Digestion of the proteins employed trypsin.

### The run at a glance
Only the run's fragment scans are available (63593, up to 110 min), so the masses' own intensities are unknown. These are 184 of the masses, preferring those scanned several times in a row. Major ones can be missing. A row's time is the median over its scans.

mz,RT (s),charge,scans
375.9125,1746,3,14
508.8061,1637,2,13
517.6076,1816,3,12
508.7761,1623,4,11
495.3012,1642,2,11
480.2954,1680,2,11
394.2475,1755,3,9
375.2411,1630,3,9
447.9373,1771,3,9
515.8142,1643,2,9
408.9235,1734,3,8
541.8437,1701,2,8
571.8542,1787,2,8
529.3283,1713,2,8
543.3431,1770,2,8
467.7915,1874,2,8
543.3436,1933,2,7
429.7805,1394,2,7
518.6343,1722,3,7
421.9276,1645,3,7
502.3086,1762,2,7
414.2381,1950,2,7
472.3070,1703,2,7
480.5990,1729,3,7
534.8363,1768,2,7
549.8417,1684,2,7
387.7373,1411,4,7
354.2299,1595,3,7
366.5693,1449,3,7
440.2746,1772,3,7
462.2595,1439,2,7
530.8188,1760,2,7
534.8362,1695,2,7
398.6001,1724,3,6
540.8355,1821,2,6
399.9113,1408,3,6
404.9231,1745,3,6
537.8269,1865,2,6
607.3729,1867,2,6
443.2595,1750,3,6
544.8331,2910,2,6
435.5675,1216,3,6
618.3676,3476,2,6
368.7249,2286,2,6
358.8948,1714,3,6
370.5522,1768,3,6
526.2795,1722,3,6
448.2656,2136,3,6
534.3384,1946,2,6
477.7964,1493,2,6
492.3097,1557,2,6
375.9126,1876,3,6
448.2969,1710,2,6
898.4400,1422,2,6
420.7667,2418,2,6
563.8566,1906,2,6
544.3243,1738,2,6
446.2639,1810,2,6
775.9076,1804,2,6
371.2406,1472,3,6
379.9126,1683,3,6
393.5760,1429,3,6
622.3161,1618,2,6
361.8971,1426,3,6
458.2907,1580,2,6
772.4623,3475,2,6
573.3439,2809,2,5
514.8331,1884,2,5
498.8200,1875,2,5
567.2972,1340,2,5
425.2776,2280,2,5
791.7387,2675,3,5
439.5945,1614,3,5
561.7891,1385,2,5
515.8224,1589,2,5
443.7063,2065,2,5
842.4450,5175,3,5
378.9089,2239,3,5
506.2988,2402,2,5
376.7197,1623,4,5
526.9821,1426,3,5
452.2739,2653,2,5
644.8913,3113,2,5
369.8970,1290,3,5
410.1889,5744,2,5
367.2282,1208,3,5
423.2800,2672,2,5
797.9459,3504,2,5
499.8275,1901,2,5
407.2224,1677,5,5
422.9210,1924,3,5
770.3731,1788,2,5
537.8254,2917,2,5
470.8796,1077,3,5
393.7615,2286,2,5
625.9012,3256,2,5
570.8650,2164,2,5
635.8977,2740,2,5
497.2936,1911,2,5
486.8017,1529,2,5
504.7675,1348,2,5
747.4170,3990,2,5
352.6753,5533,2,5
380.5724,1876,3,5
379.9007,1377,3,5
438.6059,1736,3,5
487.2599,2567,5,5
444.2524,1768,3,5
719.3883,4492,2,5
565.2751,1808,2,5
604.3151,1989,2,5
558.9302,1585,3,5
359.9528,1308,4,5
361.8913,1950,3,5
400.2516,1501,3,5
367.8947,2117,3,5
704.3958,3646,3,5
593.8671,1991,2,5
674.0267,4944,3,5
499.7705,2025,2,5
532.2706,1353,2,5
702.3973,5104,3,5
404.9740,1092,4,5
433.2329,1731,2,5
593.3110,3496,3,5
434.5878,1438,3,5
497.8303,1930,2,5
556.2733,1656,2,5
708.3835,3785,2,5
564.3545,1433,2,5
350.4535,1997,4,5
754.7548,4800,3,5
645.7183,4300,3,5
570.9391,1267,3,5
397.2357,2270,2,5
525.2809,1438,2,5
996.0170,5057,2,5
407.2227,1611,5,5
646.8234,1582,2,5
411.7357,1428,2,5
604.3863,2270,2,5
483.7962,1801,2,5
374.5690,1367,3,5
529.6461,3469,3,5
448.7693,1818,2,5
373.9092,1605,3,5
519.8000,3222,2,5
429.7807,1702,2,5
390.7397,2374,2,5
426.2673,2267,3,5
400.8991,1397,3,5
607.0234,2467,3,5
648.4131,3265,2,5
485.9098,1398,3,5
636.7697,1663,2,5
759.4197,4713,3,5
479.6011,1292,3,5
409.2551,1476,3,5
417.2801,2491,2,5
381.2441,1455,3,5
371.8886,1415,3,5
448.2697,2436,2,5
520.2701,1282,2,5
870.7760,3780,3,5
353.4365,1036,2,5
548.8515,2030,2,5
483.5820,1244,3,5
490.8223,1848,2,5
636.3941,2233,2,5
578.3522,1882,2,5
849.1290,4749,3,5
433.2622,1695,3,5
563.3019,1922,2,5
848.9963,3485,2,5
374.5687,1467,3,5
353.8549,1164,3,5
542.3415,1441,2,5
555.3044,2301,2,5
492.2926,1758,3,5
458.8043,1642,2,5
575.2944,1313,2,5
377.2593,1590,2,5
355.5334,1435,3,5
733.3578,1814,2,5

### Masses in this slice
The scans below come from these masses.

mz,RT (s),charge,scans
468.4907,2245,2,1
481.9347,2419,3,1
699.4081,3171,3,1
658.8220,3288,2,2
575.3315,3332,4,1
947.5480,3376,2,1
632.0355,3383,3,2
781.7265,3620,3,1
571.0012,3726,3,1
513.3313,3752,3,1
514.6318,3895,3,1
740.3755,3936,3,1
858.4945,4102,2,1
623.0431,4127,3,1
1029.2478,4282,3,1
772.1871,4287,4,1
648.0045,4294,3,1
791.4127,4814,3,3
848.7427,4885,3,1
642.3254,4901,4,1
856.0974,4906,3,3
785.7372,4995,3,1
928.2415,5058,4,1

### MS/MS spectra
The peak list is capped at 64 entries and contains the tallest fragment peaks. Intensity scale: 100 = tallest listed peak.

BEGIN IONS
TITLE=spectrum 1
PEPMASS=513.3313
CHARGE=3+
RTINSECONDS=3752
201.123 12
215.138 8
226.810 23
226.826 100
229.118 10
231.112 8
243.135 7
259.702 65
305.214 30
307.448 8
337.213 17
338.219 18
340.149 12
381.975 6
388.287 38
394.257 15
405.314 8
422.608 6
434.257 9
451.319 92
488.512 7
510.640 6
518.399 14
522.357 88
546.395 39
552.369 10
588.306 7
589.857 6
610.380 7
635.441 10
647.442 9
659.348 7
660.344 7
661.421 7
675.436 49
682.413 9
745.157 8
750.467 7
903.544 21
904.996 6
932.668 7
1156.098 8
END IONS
Fragment ions: 451.319 [y1 +K[TMTpro]], 522.357 [y2 +A], 635.441 [y3 +L], 750.467 [y4 +D], 546.395 [b2 +K[TMTpro]I], 675.436 [b3 +E], 338.219 [b3++], 903.544 [b5 +LD], 405.314 [a1], 518.399 [a2], 647.442 [a3], 201.123 [int LD-CO], 215.138 [int IE-CO], 229.118 [int LD], 243.135 [int IE], 305.214 [whole tag]
Ranked matches:
* K[TMTpro]IELDLAK[TMTpro]: 90%

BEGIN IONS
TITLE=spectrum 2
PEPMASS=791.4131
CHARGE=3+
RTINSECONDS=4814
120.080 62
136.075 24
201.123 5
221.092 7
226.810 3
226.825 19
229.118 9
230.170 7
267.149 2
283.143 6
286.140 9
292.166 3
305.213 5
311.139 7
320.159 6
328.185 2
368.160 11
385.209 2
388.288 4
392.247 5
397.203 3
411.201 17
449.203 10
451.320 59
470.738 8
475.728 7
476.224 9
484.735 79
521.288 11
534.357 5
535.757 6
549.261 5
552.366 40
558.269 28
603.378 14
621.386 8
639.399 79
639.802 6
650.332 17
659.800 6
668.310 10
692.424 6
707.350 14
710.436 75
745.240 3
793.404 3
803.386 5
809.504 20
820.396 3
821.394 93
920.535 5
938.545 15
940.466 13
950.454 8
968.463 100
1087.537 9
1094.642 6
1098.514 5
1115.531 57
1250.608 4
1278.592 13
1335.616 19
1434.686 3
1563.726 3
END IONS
Fragment ions: 451.320 [y1 +K[TMTpro]], 552.366 [y2 +T], 639.399 [y3 +S], 710.436 [y4 +A], 809.504 [y5 +V], 938.545 [y6 +E], 1094.642 [y8 +GV], 392.247 [b1 +[TMTpro]-S], 521.288 [b2 +E], 650.332 [b3 +E], 707.350 [b4 +G], 821.394 [b5 +N], 968.463 [b6 +F], 1115.531 [b7 +F], 1278.592 [b8 +Y], 1335.616 [b9 +G], 1434.686 [b10 +V], 1563.726 [b11 +E], 534.357 [y2-H2O], 621.386 [y3-H2O], 692.424 [y4-H2O], 920.535 [y6-H2O], 803.386 [b5-H2O], 950.454 [b6-H2O], 1098.514 [b7-NH3], 793.404 [a5], 940.466 [a6], 1087.537 [a7], 1250.608 [a8], 201.123 [int VE-CO], 221.092 [int YG], 229.118 [int VE], 283.143 [int FY-CO], 286.140 [int GVE], 311.139 [int FY], 320.159 [int YGV], 328.185 [int VEV], 368.160 [int FYG], 385.209 [int GVEV], 449.203 [int YGVE], 120.080 [immonium F], 136.075 [immonium Y], 305.213 [whole tag]
Ranked matches:
* [TMTpro]-SEEGNFFYGVEVASTK[TMTpro]: 99%

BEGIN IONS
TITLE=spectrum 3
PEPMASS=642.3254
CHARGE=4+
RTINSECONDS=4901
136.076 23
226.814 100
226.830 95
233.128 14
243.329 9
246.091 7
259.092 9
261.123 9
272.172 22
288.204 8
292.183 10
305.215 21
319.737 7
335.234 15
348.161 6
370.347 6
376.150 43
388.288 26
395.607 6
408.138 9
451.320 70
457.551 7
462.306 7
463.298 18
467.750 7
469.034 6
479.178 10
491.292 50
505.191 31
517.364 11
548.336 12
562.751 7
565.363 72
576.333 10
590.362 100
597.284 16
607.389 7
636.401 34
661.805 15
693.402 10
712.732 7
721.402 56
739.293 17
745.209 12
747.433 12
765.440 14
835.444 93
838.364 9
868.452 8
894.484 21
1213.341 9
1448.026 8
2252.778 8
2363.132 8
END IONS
Fragment ions: 451.320 [y1 +K[TMTpro]], 565.363 [y2 +N], 636.401 [y3 +A], 765.440 [y4 +E], 894.484 [y5 +E], 491.292 [b1 +[TMTpro]-W], 590.362 [b2 +V], 721.402 [b3 +M], 835.444 [b4 +N], 548.336 [y2-NH3], 747.433 [y4-H2O], 463.298 [a1], 693.402 [a3], 233.128 [int PY-CO], 246.091 [int MN], 259.092 [int EE], 261.123 [int PY], 376.150 [int PYD], 408.138 [int YDE], 479.178 [int DEYA], 505.191 [int PYDE], 739.293 [int PYDEYA], 136.076 [immonium Y], 305.215 [whole tag]
Ranked matches:
* [TMTpro]-WVMNPYDEYAVEEANK[TMTpro]: 99%

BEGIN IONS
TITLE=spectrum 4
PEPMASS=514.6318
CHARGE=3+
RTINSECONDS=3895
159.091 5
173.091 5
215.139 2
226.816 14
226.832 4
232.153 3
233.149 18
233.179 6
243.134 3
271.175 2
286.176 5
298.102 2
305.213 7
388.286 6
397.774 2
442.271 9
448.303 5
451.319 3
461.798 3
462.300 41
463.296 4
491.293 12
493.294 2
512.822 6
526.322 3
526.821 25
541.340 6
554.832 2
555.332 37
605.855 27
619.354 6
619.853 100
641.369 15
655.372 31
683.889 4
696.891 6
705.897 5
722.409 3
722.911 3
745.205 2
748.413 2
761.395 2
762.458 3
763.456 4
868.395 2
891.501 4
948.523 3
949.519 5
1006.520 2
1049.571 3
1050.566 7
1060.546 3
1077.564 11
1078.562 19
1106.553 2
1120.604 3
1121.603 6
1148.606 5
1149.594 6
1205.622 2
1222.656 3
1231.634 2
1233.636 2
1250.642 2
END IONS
Fragment ions: 233.149 [y2 +TL], 491.293 [b1 +[TMTpro]-W], 462.300 [b2++ +K[TMTpro]], 526.821 [b3++ +E], 555.332 [b4++ +G], 619.853 [b5++ +E], 655.372 [b6++ +A], 705.897 [b7++ +T], 215.139 [y2-H2O], 286.176 [y3-H2O], 696.891 [b7-H2O++], 463.296 [a1], 173.091 [int AT], 748.413 [int K[TMTpro]EGE], 159.091 [immonium W], 305.213 [whole tag]
Ranked matches:
* [TMTpro]-WK[TMTpro]EGEATL: 99%

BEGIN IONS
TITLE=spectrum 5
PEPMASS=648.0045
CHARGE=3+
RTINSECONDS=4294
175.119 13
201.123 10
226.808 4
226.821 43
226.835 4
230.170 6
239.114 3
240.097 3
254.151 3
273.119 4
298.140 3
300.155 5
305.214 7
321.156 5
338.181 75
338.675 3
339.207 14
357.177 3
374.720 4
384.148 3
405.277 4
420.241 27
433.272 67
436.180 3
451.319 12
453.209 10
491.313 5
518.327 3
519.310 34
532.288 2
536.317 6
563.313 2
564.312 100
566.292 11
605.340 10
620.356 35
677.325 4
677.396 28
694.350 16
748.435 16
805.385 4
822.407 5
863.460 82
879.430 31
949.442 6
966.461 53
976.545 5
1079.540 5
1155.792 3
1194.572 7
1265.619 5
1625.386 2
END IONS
Fragment ions: 175.119 [y1 +R], 338.181 [y2 +Y], 453.209 [y3 +D], 566.292 [y4 +L], 694.350 [y5 +Q], 822.407 [y6 +Q], 879.430 [y7 +G], 966.461 [y8 +S], 1079.540 [y9 +I], 1194.572 [y10 +D], 1265.619 [y11 +A], 433.272 [b1 +[TMTpro]-Q], 564.312 [b2 +M], 677.396 [b3 +L], 748.435 [b4 +A], 863.460 [b5 +D], 976.545 [b6 +I], 321.156 [y2-NH3], 436.180 [y3-NH3], 677.325 [y5-NH3], 338.675 [y5-H2O++], 805.385 [y6-NH3], 949.442 [y8-NH3], 405.277 [a1], 536.317 [a2], 201.123 [int IS], 273.119 [int SGQ], 300.155 [int LAD], 357.177 [int QLD], 305.214 [whole tag]
Ranked matches:
* [TMTpro]-QMLADISGQQLDYR: 99%

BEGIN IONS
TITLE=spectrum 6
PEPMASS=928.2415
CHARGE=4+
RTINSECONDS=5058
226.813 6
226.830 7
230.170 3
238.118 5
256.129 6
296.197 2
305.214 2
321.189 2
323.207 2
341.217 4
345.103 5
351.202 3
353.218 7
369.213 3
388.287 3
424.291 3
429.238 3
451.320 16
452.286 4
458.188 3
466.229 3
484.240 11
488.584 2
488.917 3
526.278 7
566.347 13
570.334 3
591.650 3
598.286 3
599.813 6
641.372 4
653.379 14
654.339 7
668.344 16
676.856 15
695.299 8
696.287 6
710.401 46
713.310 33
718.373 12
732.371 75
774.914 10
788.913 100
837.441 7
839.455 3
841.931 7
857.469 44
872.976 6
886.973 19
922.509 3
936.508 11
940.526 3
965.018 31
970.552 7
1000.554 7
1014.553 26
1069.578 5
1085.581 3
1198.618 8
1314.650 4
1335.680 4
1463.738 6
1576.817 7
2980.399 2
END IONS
Fragment ions: 451.320 [y1 +K[TMTpro]], 566.347 [y2 +D], 653.379 [y3 +S], 710.401 [y4 +G], 857.469 [y5 +F], 429.238 [y5++], 970.552 [y6 +I], 1085.581 [y7 +D], 1314.650 [y9 +DN], 841.931 [y13++], 570.334 [b3 +[TMTpro]-GAH], 641.372 [b4 +A], 321.189 [b4++], 940.526 [b6 +LW], 1069.578 [b7 +E], 1198.618 [b8 +E], 599.813 [b8++], 1335.680 [b9 +H], 668.344 [b9++], 1463.738 [b10 +Q], 732.371 [b10++], 488.584 [b10+++], 1576.817 [b11 +I], 788.913 [b11++], 526.278 [b11+++], 837.441 [b12++ +P], 886.973 [b13++ +V], 591.650 [b13+++], 936.508 [b14++ +V], 965.018 [b15++ +G], 1014.553 [b16++ +V], 839.455 [y5-H2O], 238.118 [int PGT-H2O], 256.129 [int PGT], 296.197 [int PVV], 345.103 [int DND], 353.218 [int PVVG], 369.213 [int PGTI], 452.286 [int PVVGV], 458.188 [int IDND], 484.240 [int PGTID], 598.286 [int PGTIDN], 305.214 [whole tag], 488.917 [b10+++ M+1]
Ranked matches:
* [TMTpro]-GAHALWEEHQIPVVGVPGTIDNDIFGSDK[TMTpro]: 99%

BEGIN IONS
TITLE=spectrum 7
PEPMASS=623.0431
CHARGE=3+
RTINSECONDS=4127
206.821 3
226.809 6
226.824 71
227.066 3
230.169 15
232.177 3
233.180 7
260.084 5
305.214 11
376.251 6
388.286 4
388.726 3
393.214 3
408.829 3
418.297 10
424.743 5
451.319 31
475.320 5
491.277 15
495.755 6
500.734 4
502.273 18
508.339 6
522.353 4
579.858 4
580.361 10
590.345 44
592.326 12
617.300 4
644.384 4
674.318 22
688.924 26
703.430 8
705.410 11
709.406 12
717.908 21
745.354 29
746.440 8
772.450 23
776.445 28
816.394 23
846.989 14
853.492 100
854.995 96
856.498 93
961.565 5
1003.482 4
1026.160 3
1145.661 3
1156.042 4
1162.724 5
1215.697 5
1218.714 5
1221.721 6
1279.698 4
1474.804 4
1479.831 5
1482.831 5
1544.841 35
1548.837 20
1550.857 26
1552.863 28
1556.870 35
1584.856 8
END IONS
Fragment ions: 451.319 [y1 +K[TMTpro]], 580.361 [y2 +E], 709.406 [y3 +E], 688.924 [y9++], 746.440 [y10++ +D], 376.251 [b1 +[TMTpro]-A], 491.277 [b2 +D], 592.326 [b3 +T], 705.410 [b4 +L], 776.445 [b5 +A], 579.858 [b8++ +ILR], 644.384 [b9++ +E], 424.743 [y4-NH3++], 961.565 [y5-NH3], 305.214 [whole tag]
Ranked matches:
* [TMTpro]-ADTLAILREEK[TMTpro]: 99%

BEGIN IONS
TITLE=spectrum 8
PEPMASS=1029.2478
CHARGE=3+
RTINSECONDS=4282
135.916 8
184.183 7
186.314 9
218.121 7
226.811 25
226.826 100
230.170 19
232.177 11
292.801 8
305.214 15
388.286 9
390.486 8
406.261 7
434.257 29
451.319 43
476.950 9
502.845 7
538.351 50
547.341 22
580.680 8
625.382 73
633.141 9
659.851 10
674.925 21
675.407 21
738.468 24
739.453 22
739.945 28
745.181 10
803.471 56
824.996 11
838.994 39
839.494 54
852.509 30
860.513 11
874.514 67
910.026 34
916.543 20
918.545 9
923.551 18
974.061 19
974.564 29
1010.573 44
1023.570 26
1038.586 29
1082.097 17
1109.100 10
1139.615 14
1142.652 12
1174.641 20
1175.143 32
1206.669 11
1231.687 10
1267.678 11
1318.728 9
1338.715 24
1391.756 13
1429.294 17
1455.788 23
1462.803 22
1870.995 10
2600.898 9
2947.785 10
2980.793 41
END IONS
Fragment ions: 451.319 [y1 +K[TMTpro]], 538.351 [y2 +S], 625.382 [y3 +S], 738.468 [y4 +L], 852.509 [y5 +N], 923.551 [y6 +A], 1010.573 [y7 +S], 1139.615 [y8 +E], 1267.678 [y9 +Q], 1338.715 [y10 +A], 434.257 [b1 +[TMTpro]-E], 547.341 [b2 +L], 675.407 [b3 +Q], 916.543 [b5 +QL], 674.925 [b6++ +K[TMTpro]], 739.453 [b7++ +E], 838.994 [b9++ +QA], 874.514 [b10++ +A], 910.026 [b11++ +A], 974.061 [b12++ +Q], 1038.586 [b13++ +E], 1082.097 [b14++ +S], 1174.641 [b16++ +AN], 1391.756 [y11-H2O], 1109.100 [b15-NH3++], 406.261 [a1], 1023.570 [p-NH3+++], 305.214 [whole tag], 839.494 [b9++ M+1], 974.564 [b12++ M+1], 1175.143 [b16++ M+1]
Ranked matches:
* [TMTpro]-ELQQLK[TMTpro]EQAAAQESANLSSK[TMTpro]: 99%

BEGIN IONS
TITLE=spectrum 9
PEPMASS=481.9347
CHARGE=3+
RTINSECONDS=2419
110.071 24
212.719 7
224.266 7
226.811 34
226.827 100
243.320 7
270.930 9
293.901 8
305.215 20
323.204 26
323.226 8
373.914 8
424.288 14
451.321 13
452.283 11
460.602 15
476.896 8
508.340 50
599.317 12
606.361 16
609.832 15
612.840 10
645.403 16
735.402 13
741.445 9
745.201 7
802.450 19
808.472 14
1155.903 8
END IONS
Fragment ions: 451.321 [y1 +K[TMTpro]], 508.340 [y2 +G], 645.403 [y3 +H], 323.204 [y3++], 452.283 [b1 +[TMTpro]-F], 599.317 [b2 +M[Oxidation]], 606.361 [b3-CH4SO], 735.402 [b4-CH4SO], 424.288 [a1], 460.602 [p-CH4SO+++], 110.071 [immonium H], 305.215 [whole tag]
Ranked matches:
* [TMTpro]-FM[Oxidation]AEHGK[TMTpro]: 99%

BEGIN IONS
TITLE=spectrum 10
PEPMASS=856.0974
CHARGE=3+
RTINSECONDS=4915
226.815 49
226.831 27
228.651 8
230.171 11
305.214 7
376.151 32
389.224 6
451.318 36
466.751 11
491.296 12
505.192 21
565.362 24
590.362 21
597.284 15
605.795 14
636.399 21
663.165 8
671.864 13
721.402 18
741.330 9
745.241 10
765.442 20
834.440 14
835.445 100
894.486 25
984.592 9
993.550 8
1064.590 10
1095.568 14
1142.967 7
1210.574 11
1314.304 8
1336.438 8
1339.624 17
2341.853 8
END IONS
Same neutral mass as scan 3, at another charge and at about the same time. The peaks in common include scan 3's b2, b3, b4, y1, y2, y3, y4 and y5.
Fragment ions: 451.318 [y1 +K[TMTpro]], 565.362 [y2 +N], 636.399 [y3 +A], 765.442 [y4 +E], 894.486 [y5 +E], 993.550 [y6 +V], 1064.590 [y7 +A], 491.296 [b1 +[TMTpro]-W], 590.362 [b2 +V], 721.402 [b3 +M], 835.445 [b4 +N], 1095.568 [b6 +PY], 1210.574 [b7 +D], 1339.624 [b8 +E], 376.151 [int PYD], 505.192 [int PYDE], 305.214 [whole tag]
Ranked matches:
* [TMTpro]-WVMNPYDEYAVEEANK[TMTpro]: 99%

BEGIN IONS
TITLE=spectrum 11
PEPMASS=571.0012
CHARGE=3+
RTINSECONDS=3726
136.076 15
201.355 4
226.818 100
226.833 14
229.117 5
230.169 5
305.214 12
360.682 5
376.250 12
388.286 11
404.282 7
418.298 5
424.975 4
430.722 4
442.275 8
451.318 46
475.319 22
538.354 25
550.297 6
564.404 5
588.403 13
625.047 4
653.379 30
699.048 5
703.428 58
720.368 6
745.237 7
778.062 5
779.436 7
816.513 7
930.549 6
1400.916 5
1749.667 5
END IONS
Fragment ions: 451.318 [y1 +K[TMTpro]], 538.354 [y2 +S], 653.379 [y3 +D], 376.250 [b1 +[TMTpro]-A], 475.319 [b2 +V], 588.403 [b3 +I], 703.428 [b4 +D], 816.513 [b5 +I], 930.549 [b7 +GG], 229.117 [int ID], 305.214 [whole tag]
Ranked matches:
* [TMTpro]-AVIDIGGQDSK[TMTpro]: 99%

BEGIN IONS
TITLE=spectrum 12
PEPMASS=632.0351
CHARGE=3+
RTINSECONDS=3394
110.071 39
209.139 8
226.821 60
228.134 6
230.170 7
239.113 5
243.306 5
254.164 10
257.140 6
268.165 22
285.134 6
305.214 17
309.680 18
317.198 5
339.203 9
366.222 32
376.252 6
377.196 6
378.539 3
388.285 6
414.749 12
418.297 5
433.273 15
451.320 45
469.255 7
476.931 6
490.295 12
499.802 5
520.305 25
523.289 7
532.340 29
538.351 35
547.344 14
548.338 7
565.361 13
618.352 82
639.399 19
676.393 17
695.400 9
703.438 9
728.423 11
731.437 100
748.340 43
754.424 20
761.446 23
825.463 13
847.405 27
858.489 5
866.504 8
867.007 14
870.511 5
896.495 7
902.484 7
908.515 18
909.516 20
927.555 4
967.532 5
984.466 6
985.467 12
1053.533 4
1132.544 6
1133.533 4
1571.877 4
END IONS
Fragment ions: 451.320 [y1 +K[TMTpro]], 538.351 [y2 +S], 639.399 [y3 +T], 754.424 [y4 +D], 825.463 [y5 +A], 896.495 [y6 +A], 967.532 [y7 +A], 376.252 [b1 +[TMTpro]-A], 490.295 [b2 +N], 618.352 [b3 +Q], 731.437 [b4 +L], 927.555 [b6 +PV], 703.438 [a4], 268.165 [int PVA], 339.203 [int QLP], 305.214 [whole tag]
Ranked matches:
* [TMTpro]-ANQLPVAAADTSK[TMTpro]: 99%
Looks chimeric with: [TMTpro]-TNLQFHVGGAGEAMR (3+), giving 377.196 [y3], 520.305 [b2], 748.340 [y8], 761.446 [b4], 847.405 [y9], 908.515 [b5], 984.466 [y10]

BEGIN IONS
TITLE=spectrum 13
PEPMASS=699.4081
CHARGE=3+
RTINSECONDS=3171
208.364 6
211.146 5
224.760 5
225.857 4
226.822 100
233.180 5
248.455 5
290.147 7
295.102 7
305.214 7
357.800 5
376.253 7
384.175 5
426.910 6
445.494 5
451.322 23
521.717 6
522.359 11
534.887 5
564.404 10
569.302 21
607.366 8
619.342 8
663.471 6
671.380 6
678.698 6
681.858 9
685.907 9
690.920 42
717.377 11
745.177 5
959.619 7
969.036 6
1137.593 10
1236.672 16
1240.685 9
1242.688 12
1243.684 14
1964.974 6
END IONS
Fragment ions: 451.322 [y1 +K[TMTpro]], 564.404 [y2 +L], 663.471 [y3 +V], 959.619 [y6 +PQA], 1137.593 [b7], 569.302 [b7++], 681.858 [b9++ +PQ], 717.377 [b10++ +A], 305.214 [whole tag]
Ranked matches:
* [TMTpro]-RAQYAQDPQAVLK[TMTpro]: 90%

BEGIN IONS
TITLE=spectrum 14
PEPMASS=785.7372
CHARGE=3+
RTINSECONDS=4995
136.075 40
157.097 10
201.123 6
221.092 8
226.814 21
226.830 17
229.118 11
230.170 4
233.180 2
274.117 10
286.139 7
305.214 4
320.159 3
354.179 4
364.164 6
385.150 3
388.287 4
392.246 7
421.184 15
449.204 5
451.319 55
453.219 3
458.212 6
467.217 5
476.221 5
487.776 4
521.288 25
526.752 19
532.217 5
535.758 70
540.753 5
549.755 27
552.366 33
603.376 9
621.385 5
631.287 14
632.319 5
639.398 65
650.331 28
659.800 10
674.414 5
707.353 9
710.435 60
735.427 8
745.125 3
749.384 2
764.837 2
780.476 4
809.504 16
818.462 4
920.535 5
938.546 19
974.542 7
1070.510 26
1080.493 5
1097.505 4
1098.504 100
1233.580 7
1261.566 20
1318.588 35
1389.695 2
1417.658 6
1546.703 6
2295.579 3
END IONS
Compared with scan 2, the neutral mass is about 17.03 Da lighter. Shared peaks include scan 2's b3, b4, y1, y2, y3, y4, y5 and y6. Moved by the same mass: that scan's b7 to 1098.504, b8 to 1261.566, b9 to 1318.588, b10 to 1417.658, b11 to 1546.703.
Fragment ions: 451.319 [y1 +K[TMTpro]], 552.366 [y2 +T], 639.398 [y3 +S], 710.435 [y4 +A], 809.504 [y5 +V], 938.546 [y6 +E], 392.246 [b1 +[TMTpro]-S], 521.288 [b2 +E], 650.331 [b3 +E], 707.353 [b4 +G], 1098.504 [b7 +N[Ammonia-loss]FF], 1261.566 [b8 +Y], 1318.588 [b9 +G], 1417.658 [b10 +V], 1546.703 [b11 +E], 621.385 [y3-H2O], 920.535 [y6-H2O], 632.319 [b3-H2O], 1080.493 [b7-H2O], 1070.510 [a7], 1233.580 [a8], 157.097 [int GV], 201.123 [int VE-CO], 221.092 [int YG], 229.118 [int VE], 286.139 [int GVE], 320.159 [int YGV], 449.204 [int YGVE], 136.075 [immonium Y], 305.214 [whole tag]
Ranked matches:
* [TMTpro]-SEEGN[Ammonia-loss]FFYGVEVASTK[TMTpro]: 75%

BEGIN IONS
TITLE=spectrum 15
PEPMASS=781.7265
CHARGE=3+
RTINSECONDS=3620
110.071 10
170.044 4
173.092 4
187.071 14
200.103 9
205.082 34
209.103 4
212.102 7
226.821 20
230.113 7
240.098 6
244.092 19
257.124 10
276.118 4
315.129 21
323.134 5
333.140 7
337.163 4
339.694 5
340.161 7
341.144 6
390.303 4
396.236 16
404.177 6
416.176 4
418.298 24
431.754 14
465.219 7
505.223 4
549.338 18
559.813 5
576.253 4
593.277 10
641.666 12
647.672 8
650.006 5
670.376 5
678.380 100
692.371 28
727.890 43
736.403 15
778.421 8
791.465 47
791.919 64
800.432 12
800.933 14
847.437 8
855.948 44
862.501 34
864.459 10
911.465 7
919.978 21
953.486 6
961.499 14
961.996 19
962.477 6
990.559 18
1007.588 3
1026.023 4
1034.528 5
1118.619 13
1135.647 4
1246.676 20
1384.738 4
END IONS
Fragment ions: 205.082 [y2 +DA], 276.118 [y3 +A], 333.140 [y4 +G], 404.177 [y5 +A], 505.223 [y6 +T], 418.298 [b1 +[TMTpro]-L], 549.338 [b2 +M], 678.380 [b3 +E], 791.465 [b4 +I], 862.501 [b5 +A], 990.559 [b6 +Q], 1118.619 [b7 +Q], 1246.676 [b8 +Q], 692.371 [b9++ +H], 727.890 [b10++ +A], 791.919 [b11++ +Q], 855.948 [b12++ +Q], 919.978 [b13++ +Q], 1034.528 [b16++ +TAG], 187.071 [y2-H2O], 315.129 [y4-H2O], 847.437 [b12-NH3++], 911.465 [b13-NH3++], 961.499 [b14-H2O++], 961.996 [b14-NH3++], 1026.023 [b16-NH3++], 390.303 [a1], 173.092 [int TA], 200.103 [int AQ], 209.103 [int HA], 212.102 [int QT-H2O], 230.113 [int QT], 244.092 [int GAD], 257.124 [int QQ], 337.163 [int QHA], 465.219 [int QQHA], 110.071 [immonium H]
Ranked matches:
* [TMTpro]-LMEIAQQQHAQQQTAGADA: 99%

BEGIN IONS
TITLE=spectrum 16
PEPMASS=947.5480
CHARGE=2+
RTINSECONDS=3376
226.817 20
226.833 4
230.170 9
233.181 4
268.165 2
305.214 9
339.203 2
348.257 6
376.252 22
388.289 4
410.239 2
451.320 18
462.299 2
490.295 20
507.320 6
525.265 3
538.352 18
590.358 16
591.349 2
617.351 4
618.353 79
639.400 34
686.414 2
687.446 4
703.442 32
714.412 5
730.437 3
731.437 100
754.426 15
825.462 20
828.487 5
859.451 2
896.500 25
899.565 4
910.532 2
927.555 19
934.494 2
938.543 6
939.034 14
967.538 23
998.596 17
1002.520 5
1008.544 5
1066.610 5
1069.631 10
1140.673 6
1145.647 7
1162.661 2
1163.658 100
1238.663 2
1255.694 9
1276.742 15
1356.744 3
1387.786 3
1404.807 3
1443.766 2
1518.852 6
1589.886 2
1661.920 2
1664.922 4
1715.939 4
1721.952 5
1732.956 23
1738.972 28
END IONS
The same neutral mass as scan 12, at another charge and at about the same time. Recurring here: scan 12's b6, y1, y2, y3, y4, y5, y6 and y7.
Fragment ions: 451.320 [y1 +K[TMTpro]], 538.352 [y2 +S], 639.400 [y3 +T], 754.426 [y4 +D], 825.462 [y5 +A], 896.500 [y6 +A], 967.538 [y7 +A], 1066.610 [y8 +V], 1163.658 [y9 +P], 1276.742 [y10 +L], 1404.807 [y11 +Q], 1518.852 [y12 +N], 376.252 [b1 +[TMTpro]-A], 490.295 [b2 +N], 618.353 [b3 +Q], 731.437 [b4 +L], 828.487 [b5 +P], 927.555 [b6 +V], 998.596 [b7 +A], 1069.631 [b8 +A], 1140.673 [b9 +A], 1255.694 [b10 +D], 1356.744 [b11 +T], 1443.766 [b12 +S], 1145.647 [y9-H2O], 1387.786 [y11-NH3], 714.412 [b4-NH3], 910.532 [b6-NH3], 1238.663 [b10-NH3], 348.257 [a1], 462.299 [a2], 590.358 [a3], 703.442 [a4], 899.565 [a6], 938.543 [p-H2O++], 939.034 [p-NH3++], 268.165 [int PVA], 339.203 [int QLP], 410.239 [int PVAAA], 525.265 [int PVAAAD], 305.214 [whole tag]
Ranked matches:
* [TMTpro]-ANQLPVAAADTSK[TMTpro]: 99%

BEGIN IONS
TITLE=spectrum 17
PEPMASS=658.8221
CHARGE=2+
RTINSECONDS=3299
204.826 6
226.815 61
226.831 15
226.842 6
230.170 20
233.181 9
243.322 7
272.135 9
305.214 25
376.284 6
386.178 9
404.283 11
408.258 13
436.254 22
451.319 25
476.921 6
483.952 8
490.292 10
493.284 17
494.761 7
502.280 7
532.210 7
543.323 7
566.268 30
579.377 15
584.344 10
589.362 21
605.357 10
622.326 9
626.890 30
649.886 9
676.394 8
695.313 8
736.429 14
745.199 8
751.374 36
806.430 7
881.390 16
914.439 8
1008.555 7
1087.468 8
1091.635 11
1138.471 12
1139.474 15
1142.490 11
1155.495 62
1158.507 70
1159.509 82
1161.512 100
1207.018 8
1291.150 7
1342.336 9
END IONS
Fragment ions: 566.268 [y4], 695.313 [y5 +E], 881.390 [y6 +W], 436.254 [b1 +[TMTpro]-M], 751.374 [b3 +WE], 914.439 [b4 +Y], 272.135 [y2-NH3], 386.178 [y3-NH3], 408.258 [a1], 305.214 [whole tag]
Ranked matches:
* [TMTpro]-MWEYNNR: 99%

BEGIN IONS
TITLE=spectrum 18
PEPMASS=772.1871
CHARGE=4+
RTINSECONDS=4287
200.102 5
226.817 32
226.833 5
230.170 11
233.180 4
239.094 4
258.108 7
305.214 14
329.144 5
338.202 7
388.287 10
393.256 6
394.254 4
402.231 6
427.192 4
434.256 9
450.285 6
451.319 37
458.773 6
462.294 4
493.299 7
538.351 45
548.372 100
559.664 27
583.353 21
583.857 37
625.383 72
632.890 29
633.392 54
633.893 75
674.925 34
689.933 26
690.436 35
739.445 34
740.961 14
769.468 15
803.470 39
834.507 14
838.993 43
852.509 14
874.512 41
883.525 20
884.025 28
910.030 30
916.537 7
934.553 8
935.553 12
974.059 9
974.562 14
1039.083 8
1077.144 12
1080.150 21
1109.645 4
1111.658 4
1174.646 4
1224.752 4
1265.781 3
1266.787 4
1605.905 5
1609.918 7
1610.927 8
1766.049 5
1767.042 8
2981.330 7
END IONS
Same neutral mass as scan 8, at another charge and at about the same time. The peaks in common include scan 8's b10++, b11++, b12++, b16++, y1, y2, y3 and y5.
Fragment ions: 451.319 [y1 +K[TMTpro]], 538.351 [y2 +S], 625.383 [y3 +S], 852.509 [y5 +NL], 434.256 [b1 +[TMTpro]-E], 916.537 [b5], 674.925 [b6++ +K[TMTpro]], 739.445 [b7++ +E], 838.993 [b9++ +QA], 874.512 [b10++ +A], 910.030 [b11++ +A], 974.059 [b12++ +Q], 1174.646 [b16++], 329.144 [int EQA], 305.214 [whole tag], 974.562 [b12++ M+1]
Ranked matches:
* [TMTpro]-ELQQLK[TMTpro]EQAAAQESANLSSK[TMTpro]: 99%

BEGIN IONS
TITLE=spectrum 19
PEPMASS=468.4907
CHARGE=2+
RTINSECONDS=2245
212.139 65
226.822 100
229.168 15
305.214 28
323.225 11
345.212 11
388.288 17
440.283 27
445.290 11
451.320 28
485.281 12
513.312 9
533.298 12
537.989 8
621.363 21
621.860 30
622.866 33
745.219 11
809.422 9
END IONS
Fragment ions: none
Ranked matches: unknown

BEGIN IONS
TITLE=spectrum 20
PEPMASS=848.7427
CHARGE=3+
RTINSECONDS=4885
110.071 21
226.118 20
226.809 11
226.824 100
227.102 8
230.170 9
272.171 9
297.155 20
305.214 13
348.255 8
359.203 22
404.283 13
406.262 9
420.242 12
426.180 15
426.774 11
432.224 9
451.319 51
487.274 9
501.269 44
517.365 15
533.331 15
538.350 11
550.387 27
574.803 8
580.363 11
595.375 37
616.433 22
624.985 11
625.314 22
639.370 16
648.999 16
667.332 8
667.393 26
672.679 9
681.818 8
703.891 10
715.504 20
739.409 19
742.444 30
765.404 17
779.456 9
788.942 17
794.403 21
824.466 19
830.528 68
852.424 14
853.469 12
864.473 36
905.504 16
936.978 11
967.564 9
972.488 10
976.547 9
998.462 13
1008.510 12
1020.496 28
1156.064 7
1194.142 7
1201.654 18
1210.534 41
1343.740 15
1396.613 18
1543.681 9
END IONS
Fragment ions: 272.171 [y2 +PR], 359.203 [y3 +S], 998.462 [y8], 1210.534 [y10 +PD], 1396.613 [y11 +W], 1543.681 [y12 +F], 765.404 [b5], 864.473 [b6 +V], 501.269 [b7++ +H], 574.803 [b8++ +F], 110.071 [immonium H], 305.214 [whole tag]
Ranked matches:
* [TMTpro]-NTGTSVHFWPDETFFDSPR: 90%
Looks chimeric with: [TMTpro]-VIVVDPESEAPQAYFGSK[TMTpro] (3+), giving 451.319 [y1], 517.365 [b2], 538.350 [y2], 595.375 [y3], 616.433 [b3], 715.504 [b4], 742.444 [y4], 830.528 [b5], 905.504 [y5], 1201.654 [y8], 1343.740 [b10]

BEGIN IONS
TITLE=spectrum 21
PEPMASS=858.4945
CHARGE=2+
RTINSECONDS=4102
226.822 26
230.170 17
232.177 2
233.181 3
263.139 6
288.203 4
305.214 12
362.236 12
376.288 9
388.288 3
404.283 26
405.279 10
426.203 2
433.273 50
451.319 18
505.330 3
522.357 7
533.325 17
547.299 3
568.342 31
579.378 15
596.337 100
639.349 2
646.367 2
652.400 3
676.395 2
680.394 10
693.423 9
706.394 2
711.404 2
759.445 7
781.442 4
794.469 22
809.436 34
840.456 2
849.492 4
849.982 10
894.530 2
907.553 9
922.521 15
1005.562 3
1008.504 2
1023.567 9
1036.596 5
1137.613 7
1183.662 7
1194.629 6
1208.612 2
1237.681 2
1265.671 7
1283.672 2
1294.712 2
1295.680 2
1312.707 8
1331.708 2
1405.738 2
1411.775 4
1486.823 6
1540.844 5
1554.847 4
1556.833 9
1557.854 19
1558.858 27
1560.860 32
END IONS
Fragment ions: 451.319 [y1 +K[TMTpro]], 522.357 [y2 +A], 579.378 [y3 +G], 693.423 [y4 +N], 794.469 [y5 +T], 907.553 [y6 +I], 1036.596 [y7 +E], 1183.662 [y8 +F], 1312.707 [y9 +E], 404.283 [b1 +[TMTpro]-V], 533.325 [b2 +E], 680.394 [b3 +F], 809.436 [b4 +E], 922.521 [b5 +I], 1023.567 [b6 +T], 1137.613 [b7 +N], 1194.629 [b8 +G], 1265.671 [b9 +A], 676.395 [y4-NH3], 1295.680 [y9-NH3], 1005.562 [b6-H2O], 376.288 [a1], 505.330 [a2], 652.400 [a3], 781.442 [a4], 894.530 [a5], 1237.681 [a9], 849.492 [p-H2O++], 849.982 [p-NH3++], 305.214 [whole tag]
Ranked matches:
* [TMTpro]-VEFEITNGAK[TMTpro]: 99%

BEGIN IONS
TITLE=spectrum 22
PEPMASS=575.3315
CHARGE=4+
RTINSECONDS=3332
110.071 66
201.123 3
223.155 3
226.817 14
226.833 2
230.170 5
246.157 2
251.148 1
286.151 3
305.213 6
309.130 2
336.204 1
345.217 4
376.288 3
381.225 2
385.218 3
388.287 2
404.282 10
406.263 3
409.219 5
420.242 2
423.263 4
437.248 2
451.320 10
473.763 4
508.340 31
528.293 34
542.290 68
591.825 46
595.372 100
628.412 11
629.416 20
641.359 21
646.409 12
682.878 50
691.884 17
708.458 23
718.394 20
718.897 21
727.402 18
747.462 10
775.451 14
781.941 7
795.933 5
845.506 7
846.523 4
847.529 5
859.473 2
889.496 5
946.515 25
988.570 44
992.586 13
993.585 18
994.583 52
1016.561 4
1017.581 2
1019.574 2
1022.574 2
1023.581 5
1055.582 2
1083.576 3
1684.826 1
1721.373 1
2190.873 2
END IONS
Fragment ions: 451.320 [y1 +K[TMTpro]], 508.340 [y2 +G], 595.372 [y3 +S], 708.458 [y4 +I], 423.263 [y5++ +H], 404.282 [b1 +[TMTpro]-V], 646.409 [b3 +EL], 775.451 [b4 +E], 889.496 [b5 +N], 946.515 [b6 +G], 1083.576 [b7 +H], 542.290 [b7++], 591.825 [b8++ +V], 641.359 [b9++ +V], 691.884 [b10++ +T], 727.402 [b11++ +A], 795.933 [b12++ +H], 246.157 [y2-NH3++], 682.878 [b10-H2O++], 718.394 [b11-H2O++], 376.288 [a1], 747.462 [a4], 1055.582 [a7], 201.123 [int VT], 223.155 [int HI-CO], 251.148 [int HI], 309.130 [int NGH], 336.204 [int HVV], 409.219 [int VTAH], 437.248 [int HVVT], 110.071 [immonium H], 305.213 [whole tag], 718.897 [b11-H2O++ M+1]
Ranked matches:
* [TMTpro]-VELENGHVVTAHISGK[TMTpro]: 99%

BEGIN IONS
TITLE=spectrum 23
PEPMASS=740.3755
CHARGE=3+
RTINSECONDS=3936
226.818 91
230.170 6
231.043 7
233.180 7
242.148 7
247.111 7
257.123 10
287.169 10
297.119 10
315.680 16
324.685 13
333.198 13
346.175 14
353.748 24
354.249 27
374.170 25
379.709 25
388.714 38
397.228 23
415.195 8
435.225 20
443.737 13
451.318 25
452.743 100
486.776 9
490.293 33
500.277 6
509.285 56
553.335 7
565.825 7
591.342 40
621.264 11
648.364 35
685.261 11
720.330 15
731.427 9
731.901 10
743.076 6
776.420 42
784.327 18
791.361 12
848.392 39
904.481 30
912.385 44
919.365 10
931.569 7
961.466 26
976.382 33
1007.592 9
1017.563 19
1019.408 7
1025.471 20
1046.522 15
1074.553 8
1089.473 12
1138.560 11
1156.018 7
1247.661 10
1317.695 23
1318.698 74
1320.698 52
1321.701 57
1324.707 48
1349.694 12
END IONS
Fragment ions: 685.261 [y5], 919.365 [y7 +AY], 976.382 [y8 +G], 1089.473 [y9 +L], 490.293 [b2 +[TMTpro]-GQ], 591.342 [b3 +T], 648.364 [b4 +G], 776.420 [b5 +Q], 904.481 [b6 +Q], 1017.563 [b7 +L], 621.264 [y5-CH4SO], 784.327 [y6-CH4SO], 912.385 [y8-CH4SO], 1025.471 [y9-CH4SO], 1138.560 [y10-CH4SO]
Ranked matches:
* [TMTpro]-GQTGQQLLLGAYSEM[Oxidation]M[Oxidation]R: 99%

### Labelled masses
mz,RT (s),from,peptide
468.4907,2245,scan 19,unknown
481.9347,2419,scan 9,[TMTpro]-FM[Oxidation]AEHGK[TMTpro]
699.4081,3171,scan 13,[TMTpro]-RAQYAQDPQAVLK[TMTpro]
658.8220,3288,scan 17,[TMTpro]-MWEYNNR
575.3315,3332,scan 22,[TMTpro]-VELENGHVVTAHISGK[TMTpro]
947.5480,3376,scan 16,[TMTpro]-ANQLPVAAADTSK[TMTpro]
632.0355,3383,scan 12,[TMTpro]-ANQLPVAAADTSK[TMTpro]
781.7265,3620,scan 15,[TMTpro]-LMEIAQQQHAQQQTAGADA
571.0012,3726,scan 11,[TMTpro]-AVIDIGGQDSK[TMTpro]
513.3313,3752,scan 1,K[TMTpro]IELDLAK[TMTpro]
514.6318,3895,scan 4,[TMTpro]-WK[TMTpro]EGEATL
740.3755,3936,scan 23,[TMTpro]-GQTGQQLLLGAYSEM[Oxidation]M[Oxidation]R
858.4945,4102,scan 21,[TMTpro]-VEFEITNGAK[TMTpro]
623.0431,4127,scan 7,[TMTpro]-ADTLAILREEK[TMTpro]
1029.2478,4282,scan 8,[TMTpro]-ELQQLK[TMTpro]EQAAAQESANLSSK[TMTpro]
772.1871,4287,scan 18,[TMTpro]-ELQQLK[TMTpro]EQAAAQESANLSSK[TMTpro]
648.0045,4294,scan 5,[TMTpro]-QMLADISGQQLDYR
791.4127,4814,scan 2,[TMTpro]-SEEGNFFYGVEVASTK[TMTpro]
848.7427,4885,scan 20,[TMTpro]-NTGTSVHFWPDETFFDSPR
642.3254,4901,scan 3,[TMTpro]-WVMNPYDEYAVEEANK[TMTpro]
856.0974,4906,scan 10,[TMTpro]-WVMNPYDEYAVEEANK[TMTpro]
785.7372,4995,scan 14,[TMTpro]-SEEGN[Ammonia-loss]FFYGVEVASTK[TMTpro] (uncertain)
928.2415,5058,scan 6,[TMTpro]-GAHALWEEHQIPVVGVPGTIDNDIFGSDK[TMTpro]